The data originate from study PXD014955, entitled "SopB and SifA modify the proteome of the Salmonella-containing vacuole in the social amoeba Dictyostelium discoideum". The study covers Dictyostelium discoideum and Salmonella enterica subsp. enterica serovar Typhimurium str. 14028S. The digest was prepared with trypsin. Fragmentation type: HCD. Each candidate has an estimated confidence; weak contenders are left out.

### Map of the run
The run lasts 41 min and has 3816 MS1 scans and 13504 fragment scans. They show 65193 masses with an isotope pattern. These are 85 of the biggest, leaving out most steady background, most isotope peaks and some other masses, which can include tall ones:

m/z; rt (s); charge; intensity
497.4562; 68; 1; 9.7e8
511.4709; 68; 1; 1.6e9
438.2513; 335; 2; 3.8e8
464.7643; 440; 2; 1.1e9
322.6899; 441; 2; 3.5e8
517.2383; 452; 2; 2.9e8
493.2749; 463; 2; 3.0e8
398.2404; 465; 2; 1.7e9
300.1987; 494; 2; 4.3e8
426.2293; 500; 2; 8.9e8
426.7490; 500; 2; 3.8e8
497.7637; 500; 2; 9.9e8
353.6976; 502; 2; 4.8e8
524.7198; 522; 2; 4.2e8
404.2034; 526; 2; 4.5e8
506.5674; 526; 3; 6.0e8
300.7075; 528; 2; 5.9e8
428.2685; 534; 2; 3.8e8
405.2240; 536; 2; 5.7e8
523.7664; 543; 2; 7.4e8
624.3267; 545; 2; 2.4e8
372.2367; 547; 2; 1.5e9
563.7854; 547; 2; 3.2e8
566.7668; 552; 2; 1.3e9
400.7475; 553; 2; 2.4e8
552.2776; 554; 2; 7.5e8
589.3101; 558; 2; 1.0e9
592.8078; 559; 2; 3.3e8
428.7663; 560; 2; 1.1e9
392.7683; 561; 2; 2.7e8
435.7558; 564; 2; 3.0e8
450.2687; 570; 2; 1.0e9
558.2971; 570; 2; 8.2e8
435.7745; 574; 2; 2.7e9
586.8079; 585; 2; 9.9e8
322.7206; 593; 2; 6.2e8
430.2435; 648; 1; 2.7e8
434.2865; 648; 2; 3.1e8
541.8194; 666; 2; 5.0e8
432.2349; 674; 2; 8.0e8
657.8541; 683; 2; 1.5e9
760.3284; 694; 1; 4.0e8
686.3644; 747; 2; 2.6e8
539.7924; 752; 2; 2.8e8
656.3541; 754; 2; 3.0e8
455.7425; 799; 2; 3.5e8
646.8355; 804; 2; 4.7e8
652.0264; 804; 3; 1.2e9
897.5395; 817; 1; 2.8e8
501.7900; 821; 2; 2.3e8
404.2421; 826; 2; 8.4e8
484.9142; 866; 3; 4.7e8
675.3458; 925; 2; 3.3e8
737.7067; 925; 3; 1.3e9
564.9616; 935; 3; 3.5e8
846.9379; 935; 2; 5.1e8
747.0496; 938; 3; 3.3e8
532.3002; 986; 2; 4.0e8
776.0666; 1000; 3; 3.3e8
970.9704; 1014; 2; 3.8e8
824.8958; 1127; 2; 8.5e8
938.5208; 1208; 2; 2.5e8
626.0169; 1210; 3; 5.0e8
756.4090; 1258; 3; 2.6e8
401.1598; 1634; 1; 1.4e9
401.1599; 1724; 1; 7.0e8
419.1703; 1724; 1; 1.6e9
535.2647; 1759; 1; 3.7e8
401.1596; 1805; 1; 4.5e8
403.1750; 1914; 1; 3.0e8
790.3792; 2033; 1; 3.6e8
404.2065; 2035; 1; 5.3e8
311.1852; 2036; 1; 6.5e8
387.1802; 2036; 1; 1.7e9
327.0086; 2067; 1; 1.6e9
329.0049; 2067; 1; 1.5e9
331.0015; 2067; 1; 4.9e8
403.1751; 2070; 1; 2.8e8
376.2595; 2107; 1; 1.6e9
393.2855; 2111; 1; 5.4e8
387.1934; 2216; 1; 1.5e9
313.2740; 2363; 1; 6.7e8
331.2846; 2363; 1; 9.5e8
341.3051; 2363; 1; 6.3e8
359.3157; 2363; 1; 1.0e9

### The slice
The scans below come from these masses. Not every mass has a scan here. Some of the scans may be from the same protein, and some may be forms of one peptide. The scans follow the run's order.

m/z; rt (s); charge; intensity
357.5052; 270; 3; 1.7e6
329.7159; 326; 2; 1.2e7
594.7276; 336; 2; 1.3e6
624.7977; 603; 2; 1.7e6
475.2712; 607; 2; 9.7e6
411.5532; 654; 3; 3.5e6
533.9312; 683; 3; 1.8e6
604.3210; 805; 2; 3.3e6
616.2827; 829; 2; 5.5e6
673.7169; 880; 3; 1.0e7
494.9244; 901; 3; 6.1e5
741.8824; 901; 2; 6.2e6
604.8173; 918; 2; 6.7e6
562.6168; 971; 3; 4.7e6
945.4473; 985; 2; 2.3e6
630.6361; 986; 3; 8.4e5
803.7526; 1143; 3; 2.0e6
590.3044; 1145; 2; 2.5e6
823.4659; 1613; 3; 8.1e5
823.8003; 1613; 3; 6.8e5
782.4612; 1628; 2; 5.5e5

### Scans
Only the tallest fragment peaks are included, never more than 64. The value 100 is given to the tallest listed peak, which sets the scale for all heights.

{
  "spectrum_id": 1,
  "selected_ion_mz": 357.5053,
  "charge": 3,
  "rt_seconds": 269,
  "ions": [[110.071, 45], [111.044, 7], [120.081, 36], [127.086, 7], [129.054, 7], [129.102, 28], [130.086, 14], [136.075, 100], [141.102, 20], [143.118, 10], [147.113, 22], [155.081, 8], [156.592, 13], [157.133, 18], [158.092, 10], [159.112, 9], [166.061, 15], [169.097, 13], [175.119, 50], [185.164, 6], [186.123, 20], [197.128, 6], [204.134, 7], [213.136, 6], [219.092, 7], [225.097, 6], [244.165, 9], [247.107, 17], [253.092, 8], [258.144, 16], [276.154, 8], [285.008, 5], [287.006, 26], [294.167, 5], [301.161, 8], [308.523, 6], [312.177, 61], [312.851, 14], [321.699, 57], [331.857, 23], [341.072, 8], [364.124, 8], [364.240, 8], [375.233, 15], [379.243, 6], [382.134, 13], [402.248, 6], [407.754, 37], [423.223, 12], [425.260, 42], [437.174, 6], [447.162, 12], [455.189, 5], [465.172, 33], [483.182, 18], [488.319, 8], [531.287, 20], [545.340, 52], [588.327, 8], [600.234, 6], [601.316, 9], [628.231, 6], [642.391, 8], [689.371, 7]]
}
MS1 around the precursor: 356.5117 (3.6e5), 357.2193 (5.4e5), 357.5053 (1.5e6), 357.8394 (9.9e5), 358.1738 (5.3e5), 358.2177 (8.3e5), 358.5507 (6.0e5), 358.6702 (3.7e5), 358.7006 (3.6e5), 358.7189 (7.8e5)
Matched peaks:
| m/z | ion |
|---|---|
| 110.071 | imm H |
| 136.075 | imm Y |
| 156.592 | y2^2+ |
| 158.092 | y1-NH3 |
| 166.061 | b1 |
| 175.119 | y1 |
| 213.136 | y3^2+ |
| 225.097 | a2 |
| 253.092 | b2 |
| 294.167 | y2-H2O |
| 312.177 | y2 |
| 364.124 | b3-H2O |
| 382.134 | b3 |
| 425.260 | y3 |
| 455.189 | a4 |
| 465.172 | b4-H2O |
| 483.182 | b4 |
| 588.327 | y4 |
| 628.231 | b5-H2O |
| 689.371 | y5 |
Putative peptide: (+27.99)-HSETYLHR
Posterior probability: 0.70
Next best: HS(+27.99)ETYLHR 0.15

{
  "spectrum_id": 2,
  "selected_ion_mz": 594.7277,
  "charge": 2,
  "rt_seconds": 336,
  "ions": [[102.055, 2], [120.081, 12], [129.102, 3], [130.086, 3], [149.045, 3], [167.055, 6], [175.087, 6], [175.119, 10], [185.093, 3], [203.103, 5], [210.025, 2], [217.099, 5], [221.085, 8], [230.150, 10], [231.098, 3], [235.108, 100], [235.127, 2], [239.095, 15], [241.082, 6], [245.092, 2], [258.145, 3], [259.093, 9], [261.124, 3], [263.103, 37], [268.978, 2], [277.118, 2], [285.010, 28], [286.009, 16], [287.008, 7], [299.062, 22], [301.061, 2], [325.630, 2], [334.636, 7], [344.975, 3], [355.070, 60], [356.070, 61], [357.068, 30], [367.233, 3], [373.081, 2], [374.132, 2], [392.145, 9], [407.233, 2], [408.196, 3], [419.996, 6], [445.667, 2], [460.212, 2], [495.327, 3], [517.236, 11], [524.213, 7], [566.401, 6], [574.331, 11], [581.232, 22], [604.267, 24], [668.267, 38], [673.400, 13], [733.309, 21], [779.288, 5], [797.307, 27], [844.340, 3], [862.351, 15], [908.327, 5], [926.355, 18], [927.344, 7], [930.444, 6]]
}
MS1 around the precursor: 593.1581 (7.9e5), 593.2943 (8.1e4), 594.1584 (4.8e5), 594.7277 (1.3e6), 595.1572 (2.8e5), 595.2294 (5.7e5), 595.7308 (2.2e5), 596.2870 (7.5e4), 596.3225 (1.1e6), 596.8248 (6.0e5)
Matched peaks:
| m/z | ion |
|---|---|
| 102.055 | imm E |
| 120.081 | imm F |
| 175.119 | y1 |
| 235.108 | a2 |
| 245.092 | b2-H2O |
| 263.103 | b2 |
| 325.630 | y6-H2O^2+ |
| 334.636 | y6^2+ |
| 374.132 | b3-H2O |
| 392.145 | b3 |
| 460.212 | y4-CH4SO |
| 517.236 | y5-CH4SO |
| 524.213 | y4 |
| 581.232 | y5 |
| 604.267 | y6-CH4SO |
| 668.267 | y6 |
| 733.309 | y7-CH4SO |
| 779.288 | y7-H2O |
| 797.307 | y7 |
| 862.351 | y8-CH4SO |
| 926.355 | y8 |
Putative peptide: DFEESGSM(+15.99)DR
Posterior probability: 0.99

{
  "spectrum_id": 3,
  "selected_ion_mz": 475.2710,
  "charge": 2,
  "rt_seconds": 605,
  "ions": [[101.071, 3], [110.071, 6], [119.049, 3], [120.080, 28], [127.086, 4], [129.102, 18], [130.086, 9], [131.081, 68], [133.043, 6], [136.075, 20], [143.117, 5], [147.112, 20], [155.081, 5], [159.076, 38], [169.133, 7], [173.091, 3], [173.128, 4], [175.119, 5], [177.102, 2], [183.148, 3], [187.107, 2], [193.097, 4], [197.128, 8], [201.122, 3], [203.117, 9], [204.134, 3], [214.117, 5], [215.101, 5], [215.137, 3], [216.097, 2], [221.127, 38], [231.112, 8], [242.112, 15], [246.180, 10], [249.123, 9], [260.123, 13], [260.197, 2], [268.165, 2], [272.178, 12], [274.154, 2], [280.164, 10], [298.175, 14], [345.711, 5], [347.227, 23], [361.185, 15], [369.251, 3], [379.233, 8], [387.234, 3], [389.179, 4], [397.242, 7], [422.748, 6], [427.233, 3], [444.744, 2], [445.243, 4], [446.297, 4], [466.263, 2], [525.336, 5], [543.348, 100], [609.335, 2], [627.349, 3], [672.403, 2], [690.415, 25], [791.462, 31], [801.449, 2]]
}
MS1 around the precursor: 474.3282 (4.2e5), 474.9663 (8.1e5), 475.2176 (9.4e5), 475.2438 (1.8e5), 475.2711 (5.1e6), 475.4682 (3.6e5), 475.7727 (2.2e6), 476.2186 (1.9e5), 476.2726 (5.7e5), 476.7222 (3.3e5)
Matched peaks:
| m/z | ion |
|---|---|
| 120.080 | imm F |
| 129.102 | y1-H2O |
| 130.086 | y1-NH3 |
| 131.081 | a2 |
| 147.112 | y1 |
| 155.081 | internal AT-H2O |
| 159.076 | b2 |
| 169.133 | internal PV-CO |
| 173.091 | internal AT |
| 173.128 | internal VT-CO |
| 197.128 | internal PV |
| 201.122 | internal VT |
| 215.137 | y4-NH3^2+ |
| 221.127 | internal TF-CO |
| 231.112 | internal TF-H2O |
| 242.112 | b3-H2O |
| 246.180 | y2 |
| 249.123 | internal TF |
| 260.123 | b3 |
| 272.178 | y5^2+ |
| 280.164 | internal PVT-H2O |
| 298.175 | internal PVT |
| 345.711 | y6^2+ |
| 347.227 | y3 |
| 389.179 | b4-H2O |
| 397.242 | internal PVTV |
| 422.748 | y8-H2O^2+ |
| 445.243 | internal TFPV |
| 446.297 | y4 |
| 466.263 | p-H2O^2+ |
| 525.336 | y5-H2O |
| 543.348 | y5 |
| 672.403 | y6-H2O |
| 690.415 | y6 |
| 791.462 | y7 |
Putative peptide: SATFPVTVK
Posterior probability: 0.99

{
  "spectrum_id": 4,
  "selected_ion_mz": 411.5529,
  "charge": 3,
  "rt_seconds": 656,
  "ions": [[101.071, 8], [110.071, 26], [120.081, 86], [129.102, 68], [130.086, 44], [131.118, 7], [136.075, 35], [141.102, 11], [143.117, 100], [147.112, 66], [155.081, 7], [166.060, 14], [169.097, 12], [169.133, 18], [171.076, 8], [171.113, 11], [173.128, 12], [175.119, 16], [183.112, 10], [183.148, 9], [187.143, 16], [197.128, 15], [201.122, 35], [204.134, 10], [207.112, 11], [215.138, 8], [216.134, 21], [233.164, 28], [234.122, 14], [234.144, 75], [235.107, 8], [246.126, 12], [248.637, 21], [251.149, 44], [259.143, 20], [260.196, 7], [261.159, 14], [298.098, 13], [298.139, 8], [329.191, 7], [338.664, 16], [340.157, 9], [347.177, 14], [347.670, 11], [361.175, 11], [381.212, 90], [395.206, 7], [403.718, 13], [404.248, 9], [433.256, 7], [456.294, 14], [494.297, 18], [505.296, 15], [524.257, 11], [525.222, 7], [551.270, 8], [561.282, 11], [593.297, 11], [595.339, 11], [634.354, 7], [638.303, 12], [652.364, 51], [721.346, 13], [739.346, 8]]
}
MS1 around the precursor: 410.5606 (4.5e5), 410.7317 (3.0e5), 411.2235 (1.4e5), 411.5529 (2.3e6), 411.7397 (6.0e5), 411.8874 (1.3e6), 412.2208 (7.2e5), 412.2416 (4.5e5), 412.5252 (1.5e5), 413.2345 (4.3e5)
Matched peaks:
| m/z | ion |
|---|---|
| 110.071 | imm H |
| 120.081 | imm F |
| 129.102 | y1-H2O |
| 130.086 | y1-NH3 |
| 147.112 | y1 |
| 187.143 | internal TL-CO |
| 197.128 | internal TL-H2O |
| 207.112 | internal FS-CO |
| 215.138 | internal TL |
| 216.134 | y2-H2O |
| 233.164 | internal LF-CO |
| 234.144 | y2 |
| 235.107 | internal FS |
| 251.149 | b2 |
| 261.159 | internal LF |
| 298.098 | internal HC(+57.02) |
| 361.175 | b6-H2O^2+ |
| 381.212 | y3 |
| 494.297 | y4 |
| 524.257 | b4 |
| 525.222 | internal HC(+57.02)LN |
| 551.270 | y9-H2O^2+ |
| 595.339 | y5 |
| 638.303 | b5 |
| 721.346 | b6-H2O |
| 739.346 | b6 |
Putative peptide: IHC(+57.02)LNTLFSK
Posterior probability: 0.99

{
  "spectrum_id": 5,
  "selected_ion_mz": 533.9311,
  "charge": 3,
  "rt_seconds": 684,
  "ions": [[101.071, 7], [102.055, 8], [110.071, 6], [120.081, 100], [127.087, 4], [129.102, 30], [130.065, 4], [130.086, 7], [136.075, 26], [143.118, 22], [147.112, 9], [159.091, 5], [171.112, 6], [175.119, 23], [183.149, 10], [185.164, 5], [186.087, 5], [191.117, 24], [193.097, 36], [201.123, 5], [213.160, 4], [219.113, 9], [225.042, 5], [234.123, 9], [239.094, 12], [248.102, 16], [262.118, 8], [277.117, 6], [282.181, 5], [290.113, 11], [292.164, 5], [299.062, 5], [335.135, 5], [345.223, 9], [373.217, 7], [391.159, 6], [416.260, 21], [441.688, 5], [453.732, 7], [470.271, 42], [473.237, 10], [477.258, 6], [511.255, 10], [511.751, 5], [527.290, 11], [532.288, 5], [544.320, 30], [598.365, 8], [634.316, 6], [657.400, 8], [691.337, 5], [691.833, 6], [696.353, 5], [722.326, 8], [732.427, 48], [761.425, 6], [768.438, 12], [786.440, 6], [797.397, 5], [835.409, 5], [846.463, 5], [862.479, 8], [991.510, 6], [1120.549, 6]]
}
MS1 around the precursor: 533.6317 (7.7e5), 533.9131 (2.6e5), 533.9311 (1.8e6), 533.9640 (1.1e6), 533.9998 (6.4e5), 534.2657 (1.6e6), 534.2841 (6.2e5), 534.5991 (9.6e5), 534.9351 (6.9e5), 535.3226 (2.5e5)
Matched peaks:
| m/z | ion |
|---|---|
| 102.055 | imm E |
| 120.081 | imm F |
| 136.075 | imm Y |
| 175.119 | y1 |
| 191.117 | a2 |
| 219.113 | b2 |
| 373.217 | y3 |
| 391.159 | internal NFE |
| 470.271 | y4 |
| 598.365 | y5 |
| 634.316 | y10^2+ |
| 691.337 | y11^2+ |
| 691.833 | y11^2+ M+1 |
| 761.425 | y6 |
| 862.479 | y7 |
| 991.510 | y8 |
| 1120.549 | y9 |
Putative peptide: FANFEETYKPPTR
Posterior probability: 0.99

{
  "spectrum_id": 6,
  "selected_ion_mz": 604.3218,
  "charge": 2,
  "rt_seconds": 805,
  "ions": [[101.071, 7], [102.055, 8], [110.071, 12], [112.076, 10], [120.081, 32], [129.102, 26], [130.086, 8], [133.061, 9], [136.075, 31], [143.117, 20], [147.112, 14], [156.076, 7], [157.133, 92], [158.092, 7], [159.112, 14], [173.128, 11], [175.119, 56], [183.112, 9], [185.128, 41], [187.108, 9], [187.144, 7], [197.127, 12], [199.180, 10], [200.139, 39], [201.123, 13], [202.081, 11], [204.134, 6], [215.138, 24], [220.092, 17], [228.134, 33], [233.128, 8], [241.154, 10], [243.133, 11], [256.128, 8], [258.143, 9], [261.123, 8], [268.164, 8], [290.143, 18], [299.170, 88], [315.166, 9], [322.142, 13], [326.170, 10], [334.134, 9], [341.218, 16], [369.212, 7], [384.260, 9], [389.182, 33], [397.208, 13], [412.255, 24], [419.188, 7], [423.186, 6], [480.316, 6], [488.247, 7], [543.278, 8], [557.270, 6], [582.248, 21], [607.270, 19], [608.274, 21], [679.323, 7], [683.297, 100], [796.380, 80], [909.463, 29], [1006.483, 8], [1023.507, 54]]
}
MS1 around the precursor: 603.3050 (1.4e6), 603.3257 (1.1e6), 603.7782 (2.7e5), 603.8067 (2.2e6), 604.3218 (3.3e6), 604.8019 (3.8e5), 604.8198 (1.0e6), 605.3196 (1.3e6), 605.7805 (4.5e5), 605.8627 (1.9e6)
Matched peaks:
| m/z | ion |
|---|---|
| 102.055 | imm E |
| 136.075 | imm Y |
| 157.133 | a2 |
| 158.092 | y1-NH3 |
| 175.119 | y1 |
| 185.128 | b2 |
| 187.144 | internal IT-CO |
| 197.127 | internal IT-H2O |
| 200.139 | internal IN-CO |
| 215.138 | internal IT |
| 228.134 | internal IN |
| 290.143 | y2 |
| 299.170 | b3 |
| 341.218 | internal INL |
| 384.260 | a4 |
| 412.255 | b4 |
| 419.188 | y3 |
| 582.248 | y4 |
| 683.297 | y5 |
| 796.380 | y6 |
| 909.463 | y7 |
| 1006.483 | y8-NH3 |
| 1023.507 | y8 |
Putative peptide: AINLITYEDR
Posterior probability: 0.99

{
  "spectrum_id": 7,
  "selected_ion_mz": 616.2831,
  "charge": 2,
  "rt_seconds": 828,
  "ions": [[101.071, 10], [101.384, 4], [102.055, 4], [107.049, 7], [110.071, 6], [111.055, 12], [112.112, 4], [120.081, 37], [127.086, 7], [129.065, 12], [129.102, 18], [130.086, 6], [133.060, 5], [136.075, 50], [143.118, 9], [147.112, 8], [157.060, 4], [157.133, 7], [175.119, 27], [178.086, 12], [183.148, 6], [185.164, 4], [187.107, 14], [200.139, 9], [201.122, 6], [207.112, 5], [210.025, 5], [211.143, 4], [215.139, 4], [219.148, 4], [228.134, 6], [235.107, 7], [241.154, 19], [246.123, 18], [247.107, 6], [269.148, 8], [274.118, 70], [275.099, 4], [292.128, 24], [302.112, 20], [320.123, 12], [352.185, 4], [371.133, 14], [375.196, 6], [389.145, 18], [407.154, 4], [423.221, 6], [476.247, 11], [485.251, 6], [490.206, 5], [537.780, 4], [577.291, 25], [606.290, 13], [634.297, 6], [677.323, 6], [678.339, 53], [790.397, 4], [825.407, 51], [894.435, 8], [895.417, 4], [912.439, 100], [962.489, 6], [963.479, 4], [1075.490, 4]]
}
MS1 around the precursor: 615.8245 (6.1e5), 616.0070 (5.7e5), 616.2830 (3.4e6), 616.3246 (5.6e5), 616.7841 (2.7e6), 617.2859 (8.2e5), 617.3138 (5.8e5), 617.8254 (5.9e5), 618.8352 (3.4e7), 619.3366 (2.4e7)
Matched peaks: none
Putative peptide: unidentified

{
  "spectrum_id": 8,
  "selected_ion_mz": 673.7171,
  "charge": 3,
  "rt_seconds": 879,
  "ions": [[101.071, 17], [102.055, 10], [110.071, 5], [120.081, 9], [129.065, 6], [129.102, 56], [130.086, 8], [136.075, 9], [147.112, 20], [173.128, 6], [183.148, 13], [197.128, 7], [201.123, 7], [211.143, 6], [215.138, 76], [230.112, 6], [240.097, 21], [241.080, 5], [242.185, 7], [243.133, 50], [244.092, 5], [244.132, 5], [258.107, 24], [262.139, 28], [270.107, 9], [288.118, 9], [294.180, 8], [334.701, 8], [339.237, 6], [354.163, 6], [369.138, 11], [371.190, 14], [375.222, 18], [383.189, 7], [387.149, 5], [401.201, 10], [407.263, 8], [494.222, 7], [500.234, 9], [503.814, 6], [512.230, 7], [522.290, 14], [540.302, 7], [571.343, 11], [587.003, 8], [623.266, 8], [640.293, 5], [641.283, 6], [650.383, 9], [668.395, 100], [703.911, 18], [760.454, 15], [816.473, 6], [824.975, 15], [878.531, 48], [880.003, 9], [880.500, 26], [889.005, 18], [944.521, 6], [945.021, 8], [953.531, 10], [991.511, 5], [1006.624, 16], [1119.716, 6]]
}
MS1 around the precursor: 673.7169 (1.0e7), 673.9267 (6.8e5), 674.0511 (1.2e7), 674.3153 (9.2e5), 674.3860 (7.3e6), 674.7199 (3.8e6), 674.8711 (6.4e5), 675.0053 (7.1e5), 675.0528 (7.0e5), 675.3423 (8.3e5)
Matched peaks:
| m/z | ion |
|---|---|
| 101.071 | imm Q |
| 102.055 | imm E |
| 129.102 | y1-H2O |
| 130.086 | y1-NH3 |
| 147.112 | y1 |
| 183.148 | internal PI-CO |
| 197.128 | internal PV |
| 211.143 | internal PI |
| 215.138 | a2 |
| 230.112 | internal EQ-CO |
| 240.097 | internal EQ-H2O |
| 242.185 | internal IK |
| 243.133 | b2 |
| 258.107 | internal EQ |
| 262.139 | y2 |
| 270.107 | internal GTE-H2O |
| 288.118 | internal GTE |
| 294.180 | internal PPV |
| 334.701 | y6^2+ |
| 339.237 | internal IKP |
| 354.163 | b3-NH3 |
| 369.138 | internal EQE-H2O |
| 371.190 | b3 |
| 375.222 | y3 |
| 387.149 | internal EQE |
| 401.201 | internal ELGT |
| 407.263 | internal IPPV |
| 500.234 | b4 |
| 503.814 | y9^2+ |
| 522.290 | internal PPVID |
| 571.343 | y5 |
| 650.383 | y6-H2O |
| 668.395 | y6 |
| 703.911 | y13^2+ |
| 760.454 | y14^2+ |
| 824.975 | y15^2+ |
| 878.531 | y8 |
| 880.003 | y16-H2O^2+ |
| 880.500 | y16-NH3^2+ |
| 889.005 | y16^2+ |
| 944.521 | y17-H2O^2+ |
| 945.021 | y17-NH3^2+ |
| 953.531 | y17^2+ |
| 1006.624 | y9 |
| 1119.716 | y10 |
Putative peptide: IEQELGTEIKPIPPVIDK
Posterior probability: 0.99

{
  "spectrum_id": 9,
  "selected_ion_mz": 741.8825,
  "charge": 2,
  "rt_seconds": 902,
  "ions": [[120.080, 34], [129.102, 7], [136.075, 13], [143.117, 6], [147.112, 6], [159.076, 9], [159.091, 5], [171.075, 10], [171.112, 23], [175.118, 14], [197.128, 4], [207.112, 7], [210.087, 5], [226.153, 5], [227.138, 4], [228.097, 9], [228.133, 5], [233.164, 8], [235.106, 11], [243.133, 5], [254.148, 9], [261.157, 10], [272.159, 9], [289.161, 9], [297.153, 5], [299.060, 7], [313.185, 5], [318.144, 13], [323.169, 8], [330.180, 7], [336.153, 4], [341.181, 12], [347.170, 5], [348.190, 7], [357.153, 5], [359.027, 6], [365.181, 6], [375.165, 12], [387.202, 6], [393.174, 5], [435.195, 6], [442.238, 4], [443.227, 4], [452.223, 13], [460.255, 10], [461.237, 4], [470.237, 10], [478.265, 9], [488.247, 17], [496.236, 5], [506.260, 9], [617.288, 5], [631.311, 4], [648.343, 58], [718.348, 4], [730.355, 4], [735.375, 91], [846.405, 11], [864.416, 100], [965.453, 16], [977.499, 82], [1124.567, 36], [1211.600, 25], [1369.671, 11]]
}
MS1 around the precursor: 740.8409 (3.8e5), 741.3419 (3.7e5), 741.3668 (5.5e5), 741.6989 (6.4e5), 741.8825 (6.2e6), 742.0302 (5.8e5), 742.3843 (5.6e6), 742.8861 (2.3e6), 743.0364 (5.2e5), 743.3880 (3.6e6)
Matched peaks:
| m/z | ion |
|---|---|
| 120.080 | imm F |
| 136.075 | imm Y |
| 143.117 | a2 |
| 159.076 | internal GT |
| 171.112 | b2 |
| 175.118 | y1 |
| 197.128 | internal PV |
| 207.112 | internal SF-CO |
| 233.164 | internal FL-CO |
| 235.106 | internal SF |
| 243.133 | internal LE |
| 254.148 | b3-H2O |
| 261.157 | internal FL |
| 272.159 | b3 |
| 289.161 | y2 |
| 318.144 | internal TSF-H2O |
| 330.180 | internal SFL-H2O |
| 336.153 | internal TSF |
| 341.181 | b4-H2O |
| 348.190 | internal SFL |
| 393.174 | internal GTSF |
| 435.195 | y3-NH3 |
| 452.223 | y3 |
| 478.265 | a5 |
| 488.247 | b5-H2O |
| 506.260 | b5 |
| 631.311 | y5-NH3 |
| 648.343 | y5 |
| 718.348 | y6-NH3 |
| 735.375 | y6 |
| 846.405 | y7-H2O |
| 864.416 | y7 |
| 977.499 | y8 |
| 1124.567 | y9 |
| 1211.600 | y10 |
| 1369.671 | y12 |
Putative peptide: IGTSFLESPVYNR
Posterior probability: 0.99

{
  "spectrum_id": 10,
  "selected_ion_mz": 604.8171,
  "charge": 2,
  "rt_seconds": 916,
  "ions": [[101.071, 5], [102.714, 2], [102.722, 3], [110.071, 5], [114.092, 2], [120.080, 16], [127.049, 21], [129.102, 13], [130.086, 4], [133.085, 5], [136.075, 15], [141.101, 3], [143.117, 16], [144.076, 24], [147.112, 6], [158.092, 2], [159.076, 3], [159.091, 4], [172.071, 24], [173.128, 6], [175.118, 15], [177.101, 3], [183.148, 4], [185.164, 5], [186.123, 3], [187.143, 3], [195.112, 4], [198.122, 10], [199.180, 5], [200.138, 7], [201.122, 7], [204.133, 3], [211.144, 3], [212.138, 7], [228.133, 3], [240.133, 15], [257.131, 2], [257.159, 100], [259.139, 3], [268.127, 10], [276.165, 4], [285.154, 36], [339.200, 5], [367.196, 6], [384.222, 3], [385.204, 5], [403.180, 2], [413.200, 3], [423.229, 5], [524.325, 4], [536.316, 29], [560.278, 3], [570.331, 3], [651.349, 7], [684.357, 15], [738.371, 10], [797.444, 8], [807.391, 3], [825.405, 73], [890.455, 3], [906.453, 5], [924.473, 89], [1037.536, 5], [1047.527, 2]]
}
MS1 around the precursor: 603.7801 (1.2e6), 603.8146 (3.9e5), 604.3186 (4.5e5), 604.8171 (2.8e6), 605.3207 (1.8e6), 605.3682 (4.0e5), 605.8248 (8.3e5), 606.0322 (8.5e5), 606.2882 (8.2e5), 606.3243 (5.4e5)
Matched peaks:
| m/z | ion |
|---|---|
| 120.080 | imm F |
| 144.076 | a1 |
| 158.092 | y1-NH3 |
| 172.071 | b1 |
| 175.118 | y1 |
| 257.159 | a2 |
| 259.139 | y2-NH3 |
| 268.127 | b2-NH3 |
| 276.165 | y2 |
| 285.154 | b2 |
| 367.196 | b3-NH3 |
| 384.222 | b3 |
| 403.180 | internal SSDL |
| 423.229 | y3 |
| 536.316 | y4 |
| 738.371 | y6 |
| 807.391 | y7-H2O |
| 825.405 | y7 |
| 906.453 | y8-H2O |
| 924.473 | y8 |
Putative peptide: (+57.02)-NLVSSDLFTR
Posterior probability: 0.80

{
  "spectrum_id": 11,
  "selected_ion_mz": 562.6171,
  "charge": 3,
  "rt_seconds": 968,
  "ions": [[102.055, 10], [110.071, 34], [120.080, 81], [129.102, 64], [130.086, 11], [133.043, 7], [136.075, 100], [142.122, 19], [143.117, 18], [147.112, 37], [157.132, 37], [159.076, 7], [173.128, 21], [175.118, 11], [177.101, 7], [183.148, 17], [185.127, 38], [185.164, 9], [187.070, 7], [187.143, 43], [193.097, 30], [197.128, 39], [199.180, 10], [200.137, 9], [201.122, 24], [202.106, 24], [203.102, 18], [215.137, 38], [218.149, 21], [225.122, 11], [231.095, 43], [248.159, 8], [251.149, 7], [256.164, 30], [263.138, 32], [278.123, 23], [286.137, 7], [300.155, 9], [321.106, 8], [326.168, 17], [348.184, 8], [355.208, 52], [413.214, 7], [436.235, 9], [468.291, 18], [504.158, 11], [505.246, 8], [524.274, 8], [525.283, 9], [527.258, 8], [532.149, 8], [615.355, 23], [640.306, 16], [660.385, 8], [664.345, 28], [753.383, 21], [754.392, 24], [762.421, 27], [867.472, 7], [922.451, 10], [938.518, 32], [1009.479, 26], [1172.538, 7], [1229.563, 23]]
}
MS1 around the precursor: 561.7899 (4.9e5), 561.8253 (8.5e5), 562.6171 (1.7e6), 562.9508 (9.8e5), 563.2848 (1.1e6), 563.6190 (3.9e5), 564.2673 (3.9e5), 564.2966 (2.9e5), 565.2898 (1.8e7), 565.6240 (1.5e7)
Matched peaks:
| m/z | ion |
|---|---|
| 102.055 | imm E |
| 110.071 | imm H |
| 120.080 | imm F |
| 129.102 | y1-H2O |
| 130.086 | y1-NH3 |
| 133.043 | imm C(cam) |
| 136.075 | imm Y |
| 147.112 | y1 |
| 187.143 | a2 |
| 197.128 | b2-H2O |
| 200.137 | y2-H2O |
| 201.122 | y2-NH3 |
| 203.102 | internal TE-CO |
| 215.137 | b2 |
| 218.149 | y2 |
| 231.095 | internal TE |
| 251.149 | internal IH |
| 300.155 | internal ELG |
| 326.168 | b3-H2O |
| 355.208 | y3 |
| 468.291 | y4 |
| 505.246 | y8^2+ |
| 615.355 | y5 |
| 762.421 | y6 |
| 922.451 | y7 |
| 1009.479 | y8 |
| 1172.538 | y9 |
| 1229.563 | y10 |
Putative peptide: ITELGYSC(+57.02)FFIHAK
Posterior probability: 0.99

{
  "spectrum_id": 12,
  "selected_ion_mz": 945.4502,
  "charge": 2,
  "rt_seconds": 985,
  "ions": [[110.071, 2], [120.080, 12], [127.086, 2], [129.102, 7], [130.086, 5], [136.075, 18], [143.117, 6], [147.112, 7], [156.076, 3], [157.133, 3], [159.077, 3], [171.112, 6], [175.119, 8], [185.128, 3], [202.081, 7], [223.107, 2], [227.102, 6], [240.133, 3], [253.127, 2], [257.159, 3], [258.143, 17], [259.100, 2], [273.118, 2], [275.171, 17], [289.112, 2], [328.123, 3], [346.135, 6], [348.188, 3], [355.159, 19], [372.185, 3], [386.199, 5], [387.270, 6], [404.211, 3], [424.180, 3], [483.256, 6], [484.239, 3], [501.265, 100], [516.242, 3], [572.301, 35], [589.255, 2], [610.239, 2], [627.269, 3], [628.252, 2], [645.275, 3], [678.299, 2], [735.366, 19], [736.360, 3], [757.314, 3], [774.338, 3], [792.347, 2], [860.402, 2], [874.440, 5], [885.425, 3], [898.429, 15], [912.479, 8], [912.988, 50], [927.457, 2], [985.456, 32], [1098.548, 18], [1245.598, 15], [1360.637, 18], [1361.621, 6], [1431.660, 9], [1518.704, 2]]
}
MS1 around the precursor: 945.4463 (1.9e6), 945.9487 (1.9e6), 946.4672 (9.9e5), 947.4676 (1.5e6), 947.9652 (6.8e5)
Matched peaks:
| m/z | ion |
|---|---|
| 120.080 | imm F |
| 129.102 | y1-H2O |
| 130.086 | y1-NH3 |
| 136.075 | imm Y |
| 143.117 | a2 |
| 147.112 | y1 |
| 159.077 | internal SA |
| 171.112 | b2 |
| 202.081 | internal SN |
| 227.102 | internal PE |
| 240.133 | b3-H2O |
| 257.159 | y2-H2O |
| 258.143 | b3 |
| 259.100 | internal GSN |
| 273.118 | internal NSA |
| 275.171 | y2 |
| 289.112 | internal SNS |
| 346.135 | internal GSNS |
| 348.188 | internal FLS |
| 355.159 | b4-NH3 |
| 372.185 | b4 |
| 386.199 | y3-H2O |
| 404.211 | y3 |
| 483.256 | y4-H2O |
| 484.239 | y4-NH3 |
| 501.265 | y4 |
| 572.301 | y5 |
| 627.269 | b7-H2O |
| 628.252 | b7-NH3 |
| 645.275 | b7 |
| 735.366 | y6 |
| 774.338 | b8-H2O |
| 792.347 | b8 |
| 860.402 | y15^2+ |
| 898.429 | y7 |
| 985.456 | y8 |
| 1098.548 | y9 |
| 1245.598 | y10 |
| 1360.637 | y11 |
| 1431.660 | y12 |
| 1518.704 | y13 |
Putative peptide: IGSNSADFLSYYAPEQK
Posterior probability: 0.99

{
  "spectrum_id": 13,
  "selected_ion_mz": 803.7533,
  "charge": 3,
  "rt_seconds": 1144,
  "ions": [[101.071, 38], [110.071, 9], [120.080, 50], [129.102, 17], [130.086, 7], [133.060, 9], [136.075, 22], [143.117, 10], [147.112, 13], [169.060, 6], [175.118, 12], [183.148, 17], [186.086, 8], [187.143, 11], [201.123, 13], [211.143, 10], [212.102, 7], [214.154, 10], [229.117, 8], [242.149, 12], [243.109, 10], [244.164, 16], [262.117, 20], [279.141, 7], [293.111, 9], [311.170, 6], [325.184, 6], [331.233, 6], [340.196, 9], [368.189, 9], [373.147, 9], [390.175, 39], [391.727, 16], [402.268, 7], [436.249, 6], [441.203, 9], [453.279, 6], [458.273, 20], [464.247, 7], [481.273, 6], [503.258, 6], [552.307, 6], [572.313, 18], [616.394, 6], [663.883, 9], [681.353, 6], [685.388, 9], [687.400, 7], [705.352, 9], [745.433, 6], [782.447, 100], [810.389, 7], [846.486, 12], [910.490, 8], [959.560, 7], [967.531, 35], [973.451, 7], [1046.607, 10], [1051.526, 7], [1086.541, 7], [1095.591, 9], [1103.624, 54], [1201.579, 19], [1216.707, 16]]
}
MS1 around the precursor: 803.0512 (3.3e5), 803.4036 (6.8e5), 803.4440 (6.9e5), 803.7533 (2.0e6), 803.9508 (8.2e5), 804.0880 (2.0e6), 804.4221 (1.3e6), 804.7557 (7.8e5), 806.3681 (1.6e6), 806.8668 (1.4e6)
Matched peaks:
| m/z | ion |
|---|---|
| 101.071 | imm Q |
| 136.075 | imm Y |
| 175.118 | y1 |
| 311.170 | internal PNV |
| 325.184 | internal PIN |
| 340.196 | a4 |
| 368.189 | b4 |
| 391.727 | y7^2+ |
| 453.279 | a5 |
| 458.273 | y4 |
| 464.247 | b5-NH3 |
| 481.273 | b5 |
| 552.307 | b6 |
| 572.313 | y5 |
| 681.353 | b7 |
| 685.388 | y6 |
| 782.447 | y7 |
| 810.389 | b8 |
| 910.490 | y8 |
| 967.531 | y9 |
| 973.451 | b9 |
| 1086.541 | b10 |
| 1095.591 | y10 |
| 1201.579 | b11 |
Putative peptide: GPNVLAEEYLDIQGQPINPSVR
Posterior probability: 0.99

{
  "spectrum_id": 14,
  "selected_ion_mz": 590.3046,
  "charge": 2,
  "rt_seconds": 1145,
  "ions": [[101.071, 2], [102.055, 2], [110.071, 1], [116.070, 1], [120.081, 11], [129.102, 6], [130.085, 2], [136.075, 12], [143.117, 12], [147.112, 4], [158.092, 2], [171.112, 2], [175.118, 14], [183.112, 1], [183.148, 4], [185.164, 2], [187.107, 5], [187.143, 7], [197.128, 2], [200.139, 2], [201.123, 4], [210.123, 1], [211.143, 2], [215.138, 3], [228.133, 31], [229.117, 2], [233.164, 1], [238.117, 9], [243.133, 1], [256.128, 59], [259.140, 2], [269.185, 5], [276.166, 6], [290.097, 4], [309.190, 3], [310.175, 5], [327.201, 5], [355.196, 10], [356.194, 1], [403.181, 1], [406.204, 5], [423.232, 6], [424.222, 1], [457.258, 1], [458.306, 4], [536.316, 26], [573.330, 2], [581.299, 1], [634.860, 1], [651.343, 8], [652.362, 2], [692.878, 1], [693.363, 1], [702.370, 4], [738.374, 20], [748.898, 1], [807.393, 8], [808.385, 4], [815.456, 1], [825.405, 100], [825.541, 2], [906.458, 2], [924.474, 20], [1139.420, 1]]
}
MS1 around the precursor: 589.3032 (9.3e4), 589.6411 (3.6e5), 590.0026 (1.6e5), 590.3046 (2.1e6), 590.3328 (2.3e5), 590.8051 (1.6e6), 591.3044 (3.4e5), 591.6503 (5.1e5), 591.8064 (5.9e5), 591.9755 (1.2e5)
Matched peaks:
| m/z | ion |
|---|---|
| 120.081 | imm F |
| 158.092 | y1-NH3 |
| 175.118 | y1 |
| 187.107 | internal VS |
| 201.123 | internal DL-CO |
| 228.133 | a2 |
| 229.117 | internal DL |
| 238.117 | b2-H2O |
| 256.128 | b2 |
| 259.140 | y2-NH3 |
| 276.166 | y2 |
| 290.097 | internal SSD |
| 327.201 | a3 |
| 355.196 | b3 |
| 403.181 | internal SSDL |
| 406.204 | y3-NH3 |
| 423.232 | y3 |
| 536.316 | y4 |
| 581.299 | p-H2O^2+ |
| 651.343 | y5 |
| 738.374 | y6 |
| 807.393 | y7-H2O |
| 808.385 | y7-NH3 |
| 825.405 | y7 |
| 906.458 | y8-H2O |
| 924.474 | y8 |
Putative peptide: (+27.99)-NLVSSDLFTR
Posterior probability: 0.85

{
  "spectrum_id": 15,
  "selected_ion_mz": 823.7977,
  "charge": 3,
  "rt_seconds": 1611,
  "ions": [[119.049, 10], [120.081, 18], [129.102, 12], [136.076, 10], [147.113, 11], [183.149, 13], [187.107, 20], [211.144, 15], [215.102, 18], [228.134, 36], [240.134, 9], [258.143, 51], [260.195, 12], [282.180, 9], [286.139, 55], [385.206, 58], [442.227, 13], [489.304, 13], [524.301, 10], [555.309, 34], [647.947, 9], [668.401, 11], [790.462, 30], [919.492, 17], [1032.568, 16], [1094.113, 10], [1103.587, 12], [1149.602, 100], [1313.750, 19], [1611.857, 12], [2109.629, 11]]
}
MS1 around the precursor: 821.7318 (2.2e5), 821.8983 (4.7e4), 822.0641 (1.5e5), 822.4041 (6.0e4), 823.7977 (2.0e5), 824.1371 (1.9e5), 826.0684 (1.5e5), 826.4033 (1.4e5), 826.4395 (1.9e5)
Matched peaks:
| m/z | ion |
|---|---|
| 129.102 | y1-H2O |
| 147.113 | y1 |
| 187.107 | a2 |
| 215.102 | b2 |
| 260.195 | y2 |
| 282.180 | internal PLA |
| 442.227 | b4 |
| 489.304 | y4 |
| 524.301 | internal PLALE |
| 555.309 | b5 |
| 668.401 | b6 |
| 790.462 | y7 |
| 919.492 | y8 |
| 1032.568 | y9 |
| 1313.750 | y12 |
Putative peptide: DVVQLIGTTVEPLALESITTQLK via the M+1 peak
Posterior probability: 0.90

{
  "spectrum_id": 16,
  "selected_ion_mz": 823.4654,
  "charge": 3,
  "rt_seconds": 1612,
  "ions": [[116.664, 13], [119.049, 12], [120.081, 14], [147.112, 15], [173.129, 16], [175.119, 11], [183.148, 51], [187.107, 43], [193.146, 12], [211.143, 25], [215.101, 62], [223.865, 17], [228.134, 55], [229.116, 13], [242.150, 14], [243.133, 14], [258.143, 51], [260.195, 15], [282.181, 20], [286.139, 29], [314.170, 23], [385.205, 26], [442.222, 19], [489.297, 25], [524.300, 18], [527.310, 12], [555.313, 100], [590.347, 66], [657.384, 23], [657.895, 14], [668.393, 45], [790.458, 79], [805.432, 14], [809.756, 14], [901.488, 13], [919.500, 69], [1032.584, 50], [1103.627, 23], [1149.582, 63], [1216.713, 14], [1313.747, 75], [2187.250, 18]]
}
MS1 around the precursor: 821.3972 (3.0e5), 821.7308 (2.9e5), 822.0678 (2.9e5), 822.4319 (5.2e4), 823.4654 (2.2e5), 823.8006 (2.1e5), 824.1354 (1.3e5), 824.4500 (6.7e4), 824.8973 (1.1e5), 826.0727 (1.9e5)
Matched peaks:
| m/z | ion |
|---|---|
| 147.112 | y1 |
| 183.148 | internal PL-CO |
| 187.107 | a2 |
| 211.143 | internal PL |
| 215.101 | b2 |
| 228.134 | internal VQ |
| 229.116 | internal VE |
| 242.150 | internal QL |
| 243.133 | internal LE |
| 260.195 | y2 |
| 282.181 | internal PLA |
| 314.170 | b3 |
| 442.222 | b4 |
| 489.297 | y4 |
| 555.313 | b5 |
| 590.347 | y5 |
| 657.384 | y12^2+ |
| 668.393 | b6 |
| 790.458 | y7 |
| 901.488 | y8-H2O |
| 919.500 | y8 |
| 1032.584 | y9 |
| 1103.627 | y10 |
| 1216.713 | y11 |
| 1313.747 | y12 |
Putative peptide: DVVQLIGTTVEPLALESITTQLK
Posterior probability: 0.99

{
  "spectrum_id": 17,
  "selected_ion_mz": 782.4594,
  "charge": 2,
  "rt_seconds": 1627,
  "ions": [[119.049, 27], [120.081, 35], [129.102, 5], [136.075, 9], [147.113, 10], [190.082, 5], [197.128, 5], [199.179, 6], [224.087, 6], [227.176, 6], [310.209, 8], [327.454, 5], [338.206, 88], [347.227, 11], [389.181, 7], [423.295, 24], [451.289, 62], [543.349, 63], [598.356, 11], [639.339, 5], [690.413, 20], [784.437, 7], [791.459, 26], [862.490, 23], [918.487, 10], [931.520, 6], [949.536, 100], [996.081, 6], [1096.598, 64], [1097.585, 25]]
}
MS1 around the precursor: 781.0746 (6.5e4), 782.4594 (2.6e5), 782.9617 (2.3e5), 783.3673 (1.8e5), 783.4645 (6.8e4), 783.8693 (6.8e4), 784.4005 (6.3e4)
Against scan 3, the neutral mass is about 614.38 Da heavier. The peaks in common include that scan's y1, y3, y5, y6 and y7.
Matched peaks:
| m/z | ion |
|---|---|
| 120.081 | imm F |
| 129.102 | y1-H2O |
| 147.113 | y1 |
| 197.128 | internal PV |
| 199.179 | internal IL-CO |
| 227.176 | internal IL |
| 338.206 | b3-NH3 |
| 347.227 | y3 |
| 451.289 | b4-NH3 |
| 543.349 | y5 |
| 598.356 | b5-NH3 |
| 690.413 | y6 |
| 791.459 | y7 |
| 862.490 | y8 |
| 931.520 | y9-H2O |
| 949.536 | y9 |
| 1096.598 | y10 |
Putative peptide: QILLFSATFPVTVK
Posterior probability: 0.99

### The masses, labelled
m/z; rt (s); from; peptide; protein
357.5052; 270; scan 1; (+27.99)-HSETYLHR (site uncertain); ddx6
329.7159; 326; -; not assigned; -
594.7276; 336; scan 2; DFEESGSM(+15.99)DR; vatB
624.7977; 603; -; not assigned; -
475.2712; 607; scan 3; SATFPVTVK; ddx6
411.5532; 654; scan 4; IHC(+57.02)LNTLFSK; ddx6
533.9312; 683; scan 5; FANFEETYKPPTR; eif3B
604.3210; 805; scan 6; AINLITYEDR; ddx6
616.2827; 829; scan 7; not assigned; -
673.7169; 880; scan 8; IEQELGTEIKPIPPVIDK; ddx6
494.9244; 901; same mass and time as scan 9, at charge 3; IGTSFLESPVYNR; Uncharacterized protein (Q54P88)
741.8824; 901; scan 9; IGTSFLESPVYNR; Uncharacterized protein (Q54P88)
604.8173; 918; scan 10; (+57.02)-NLVSSDLFTR (uncertain); ddx6, if the peptide is right
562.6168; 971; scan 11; ITELGYSC(+57.02)FFIHAK; ddx6
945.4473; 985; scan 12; IGSNSADFLSYYAPEQK; Uncharacterized protein (Q54P88)
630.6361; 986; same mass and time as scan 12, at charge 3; IGSNSADFLSYYAPEQK; Uncharacterized protein (Q54P88)
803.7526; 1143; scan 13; GPNVLAEEYLDIQGQPINPSVR; vatB
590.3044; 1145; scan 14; (+27.99)-NLVSSDLFTR; ddx6
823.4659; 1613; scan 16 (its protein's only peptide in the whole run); DVVQLIGTTVEPLALESITTQLK; TROVE domain-containing protein (Q54T94) (rests on one peptide)
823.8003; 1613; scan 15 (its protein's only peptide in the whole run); DVVQLIGTTVEPLALESITTQLK via the M+1 peak; TROVE domain-containing protein (Q54T94) (rests on one peptide)
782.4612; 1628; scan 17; QILLFSATFPVTVK; ddx6

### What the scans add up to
- Scans 1, 3, 4, 6, 8, 11, 14 and 17: 8 peptides of Probable ATP-dependent RNA helicase ddx6 (ddx6, Q54E49). These scans cover residues 224-237, 274-283, 306-319, 339-348, 366-373, 386-395 and 401-418 of its 423 residues. Scan 10 may belong here too.
- Scans 2 and 13: 2 peptides of V-type proton ATPase subunit B (vatB, Q76NU1). These scans cover residues 118-139 and 224-233 of its 493 residues.
- Scans 9 and 12: 2 peptides of Uncharacterized protein (DDB_G0284705, Q54P88). These scans cover residues 93-109 and 275-287 of its 434 residues.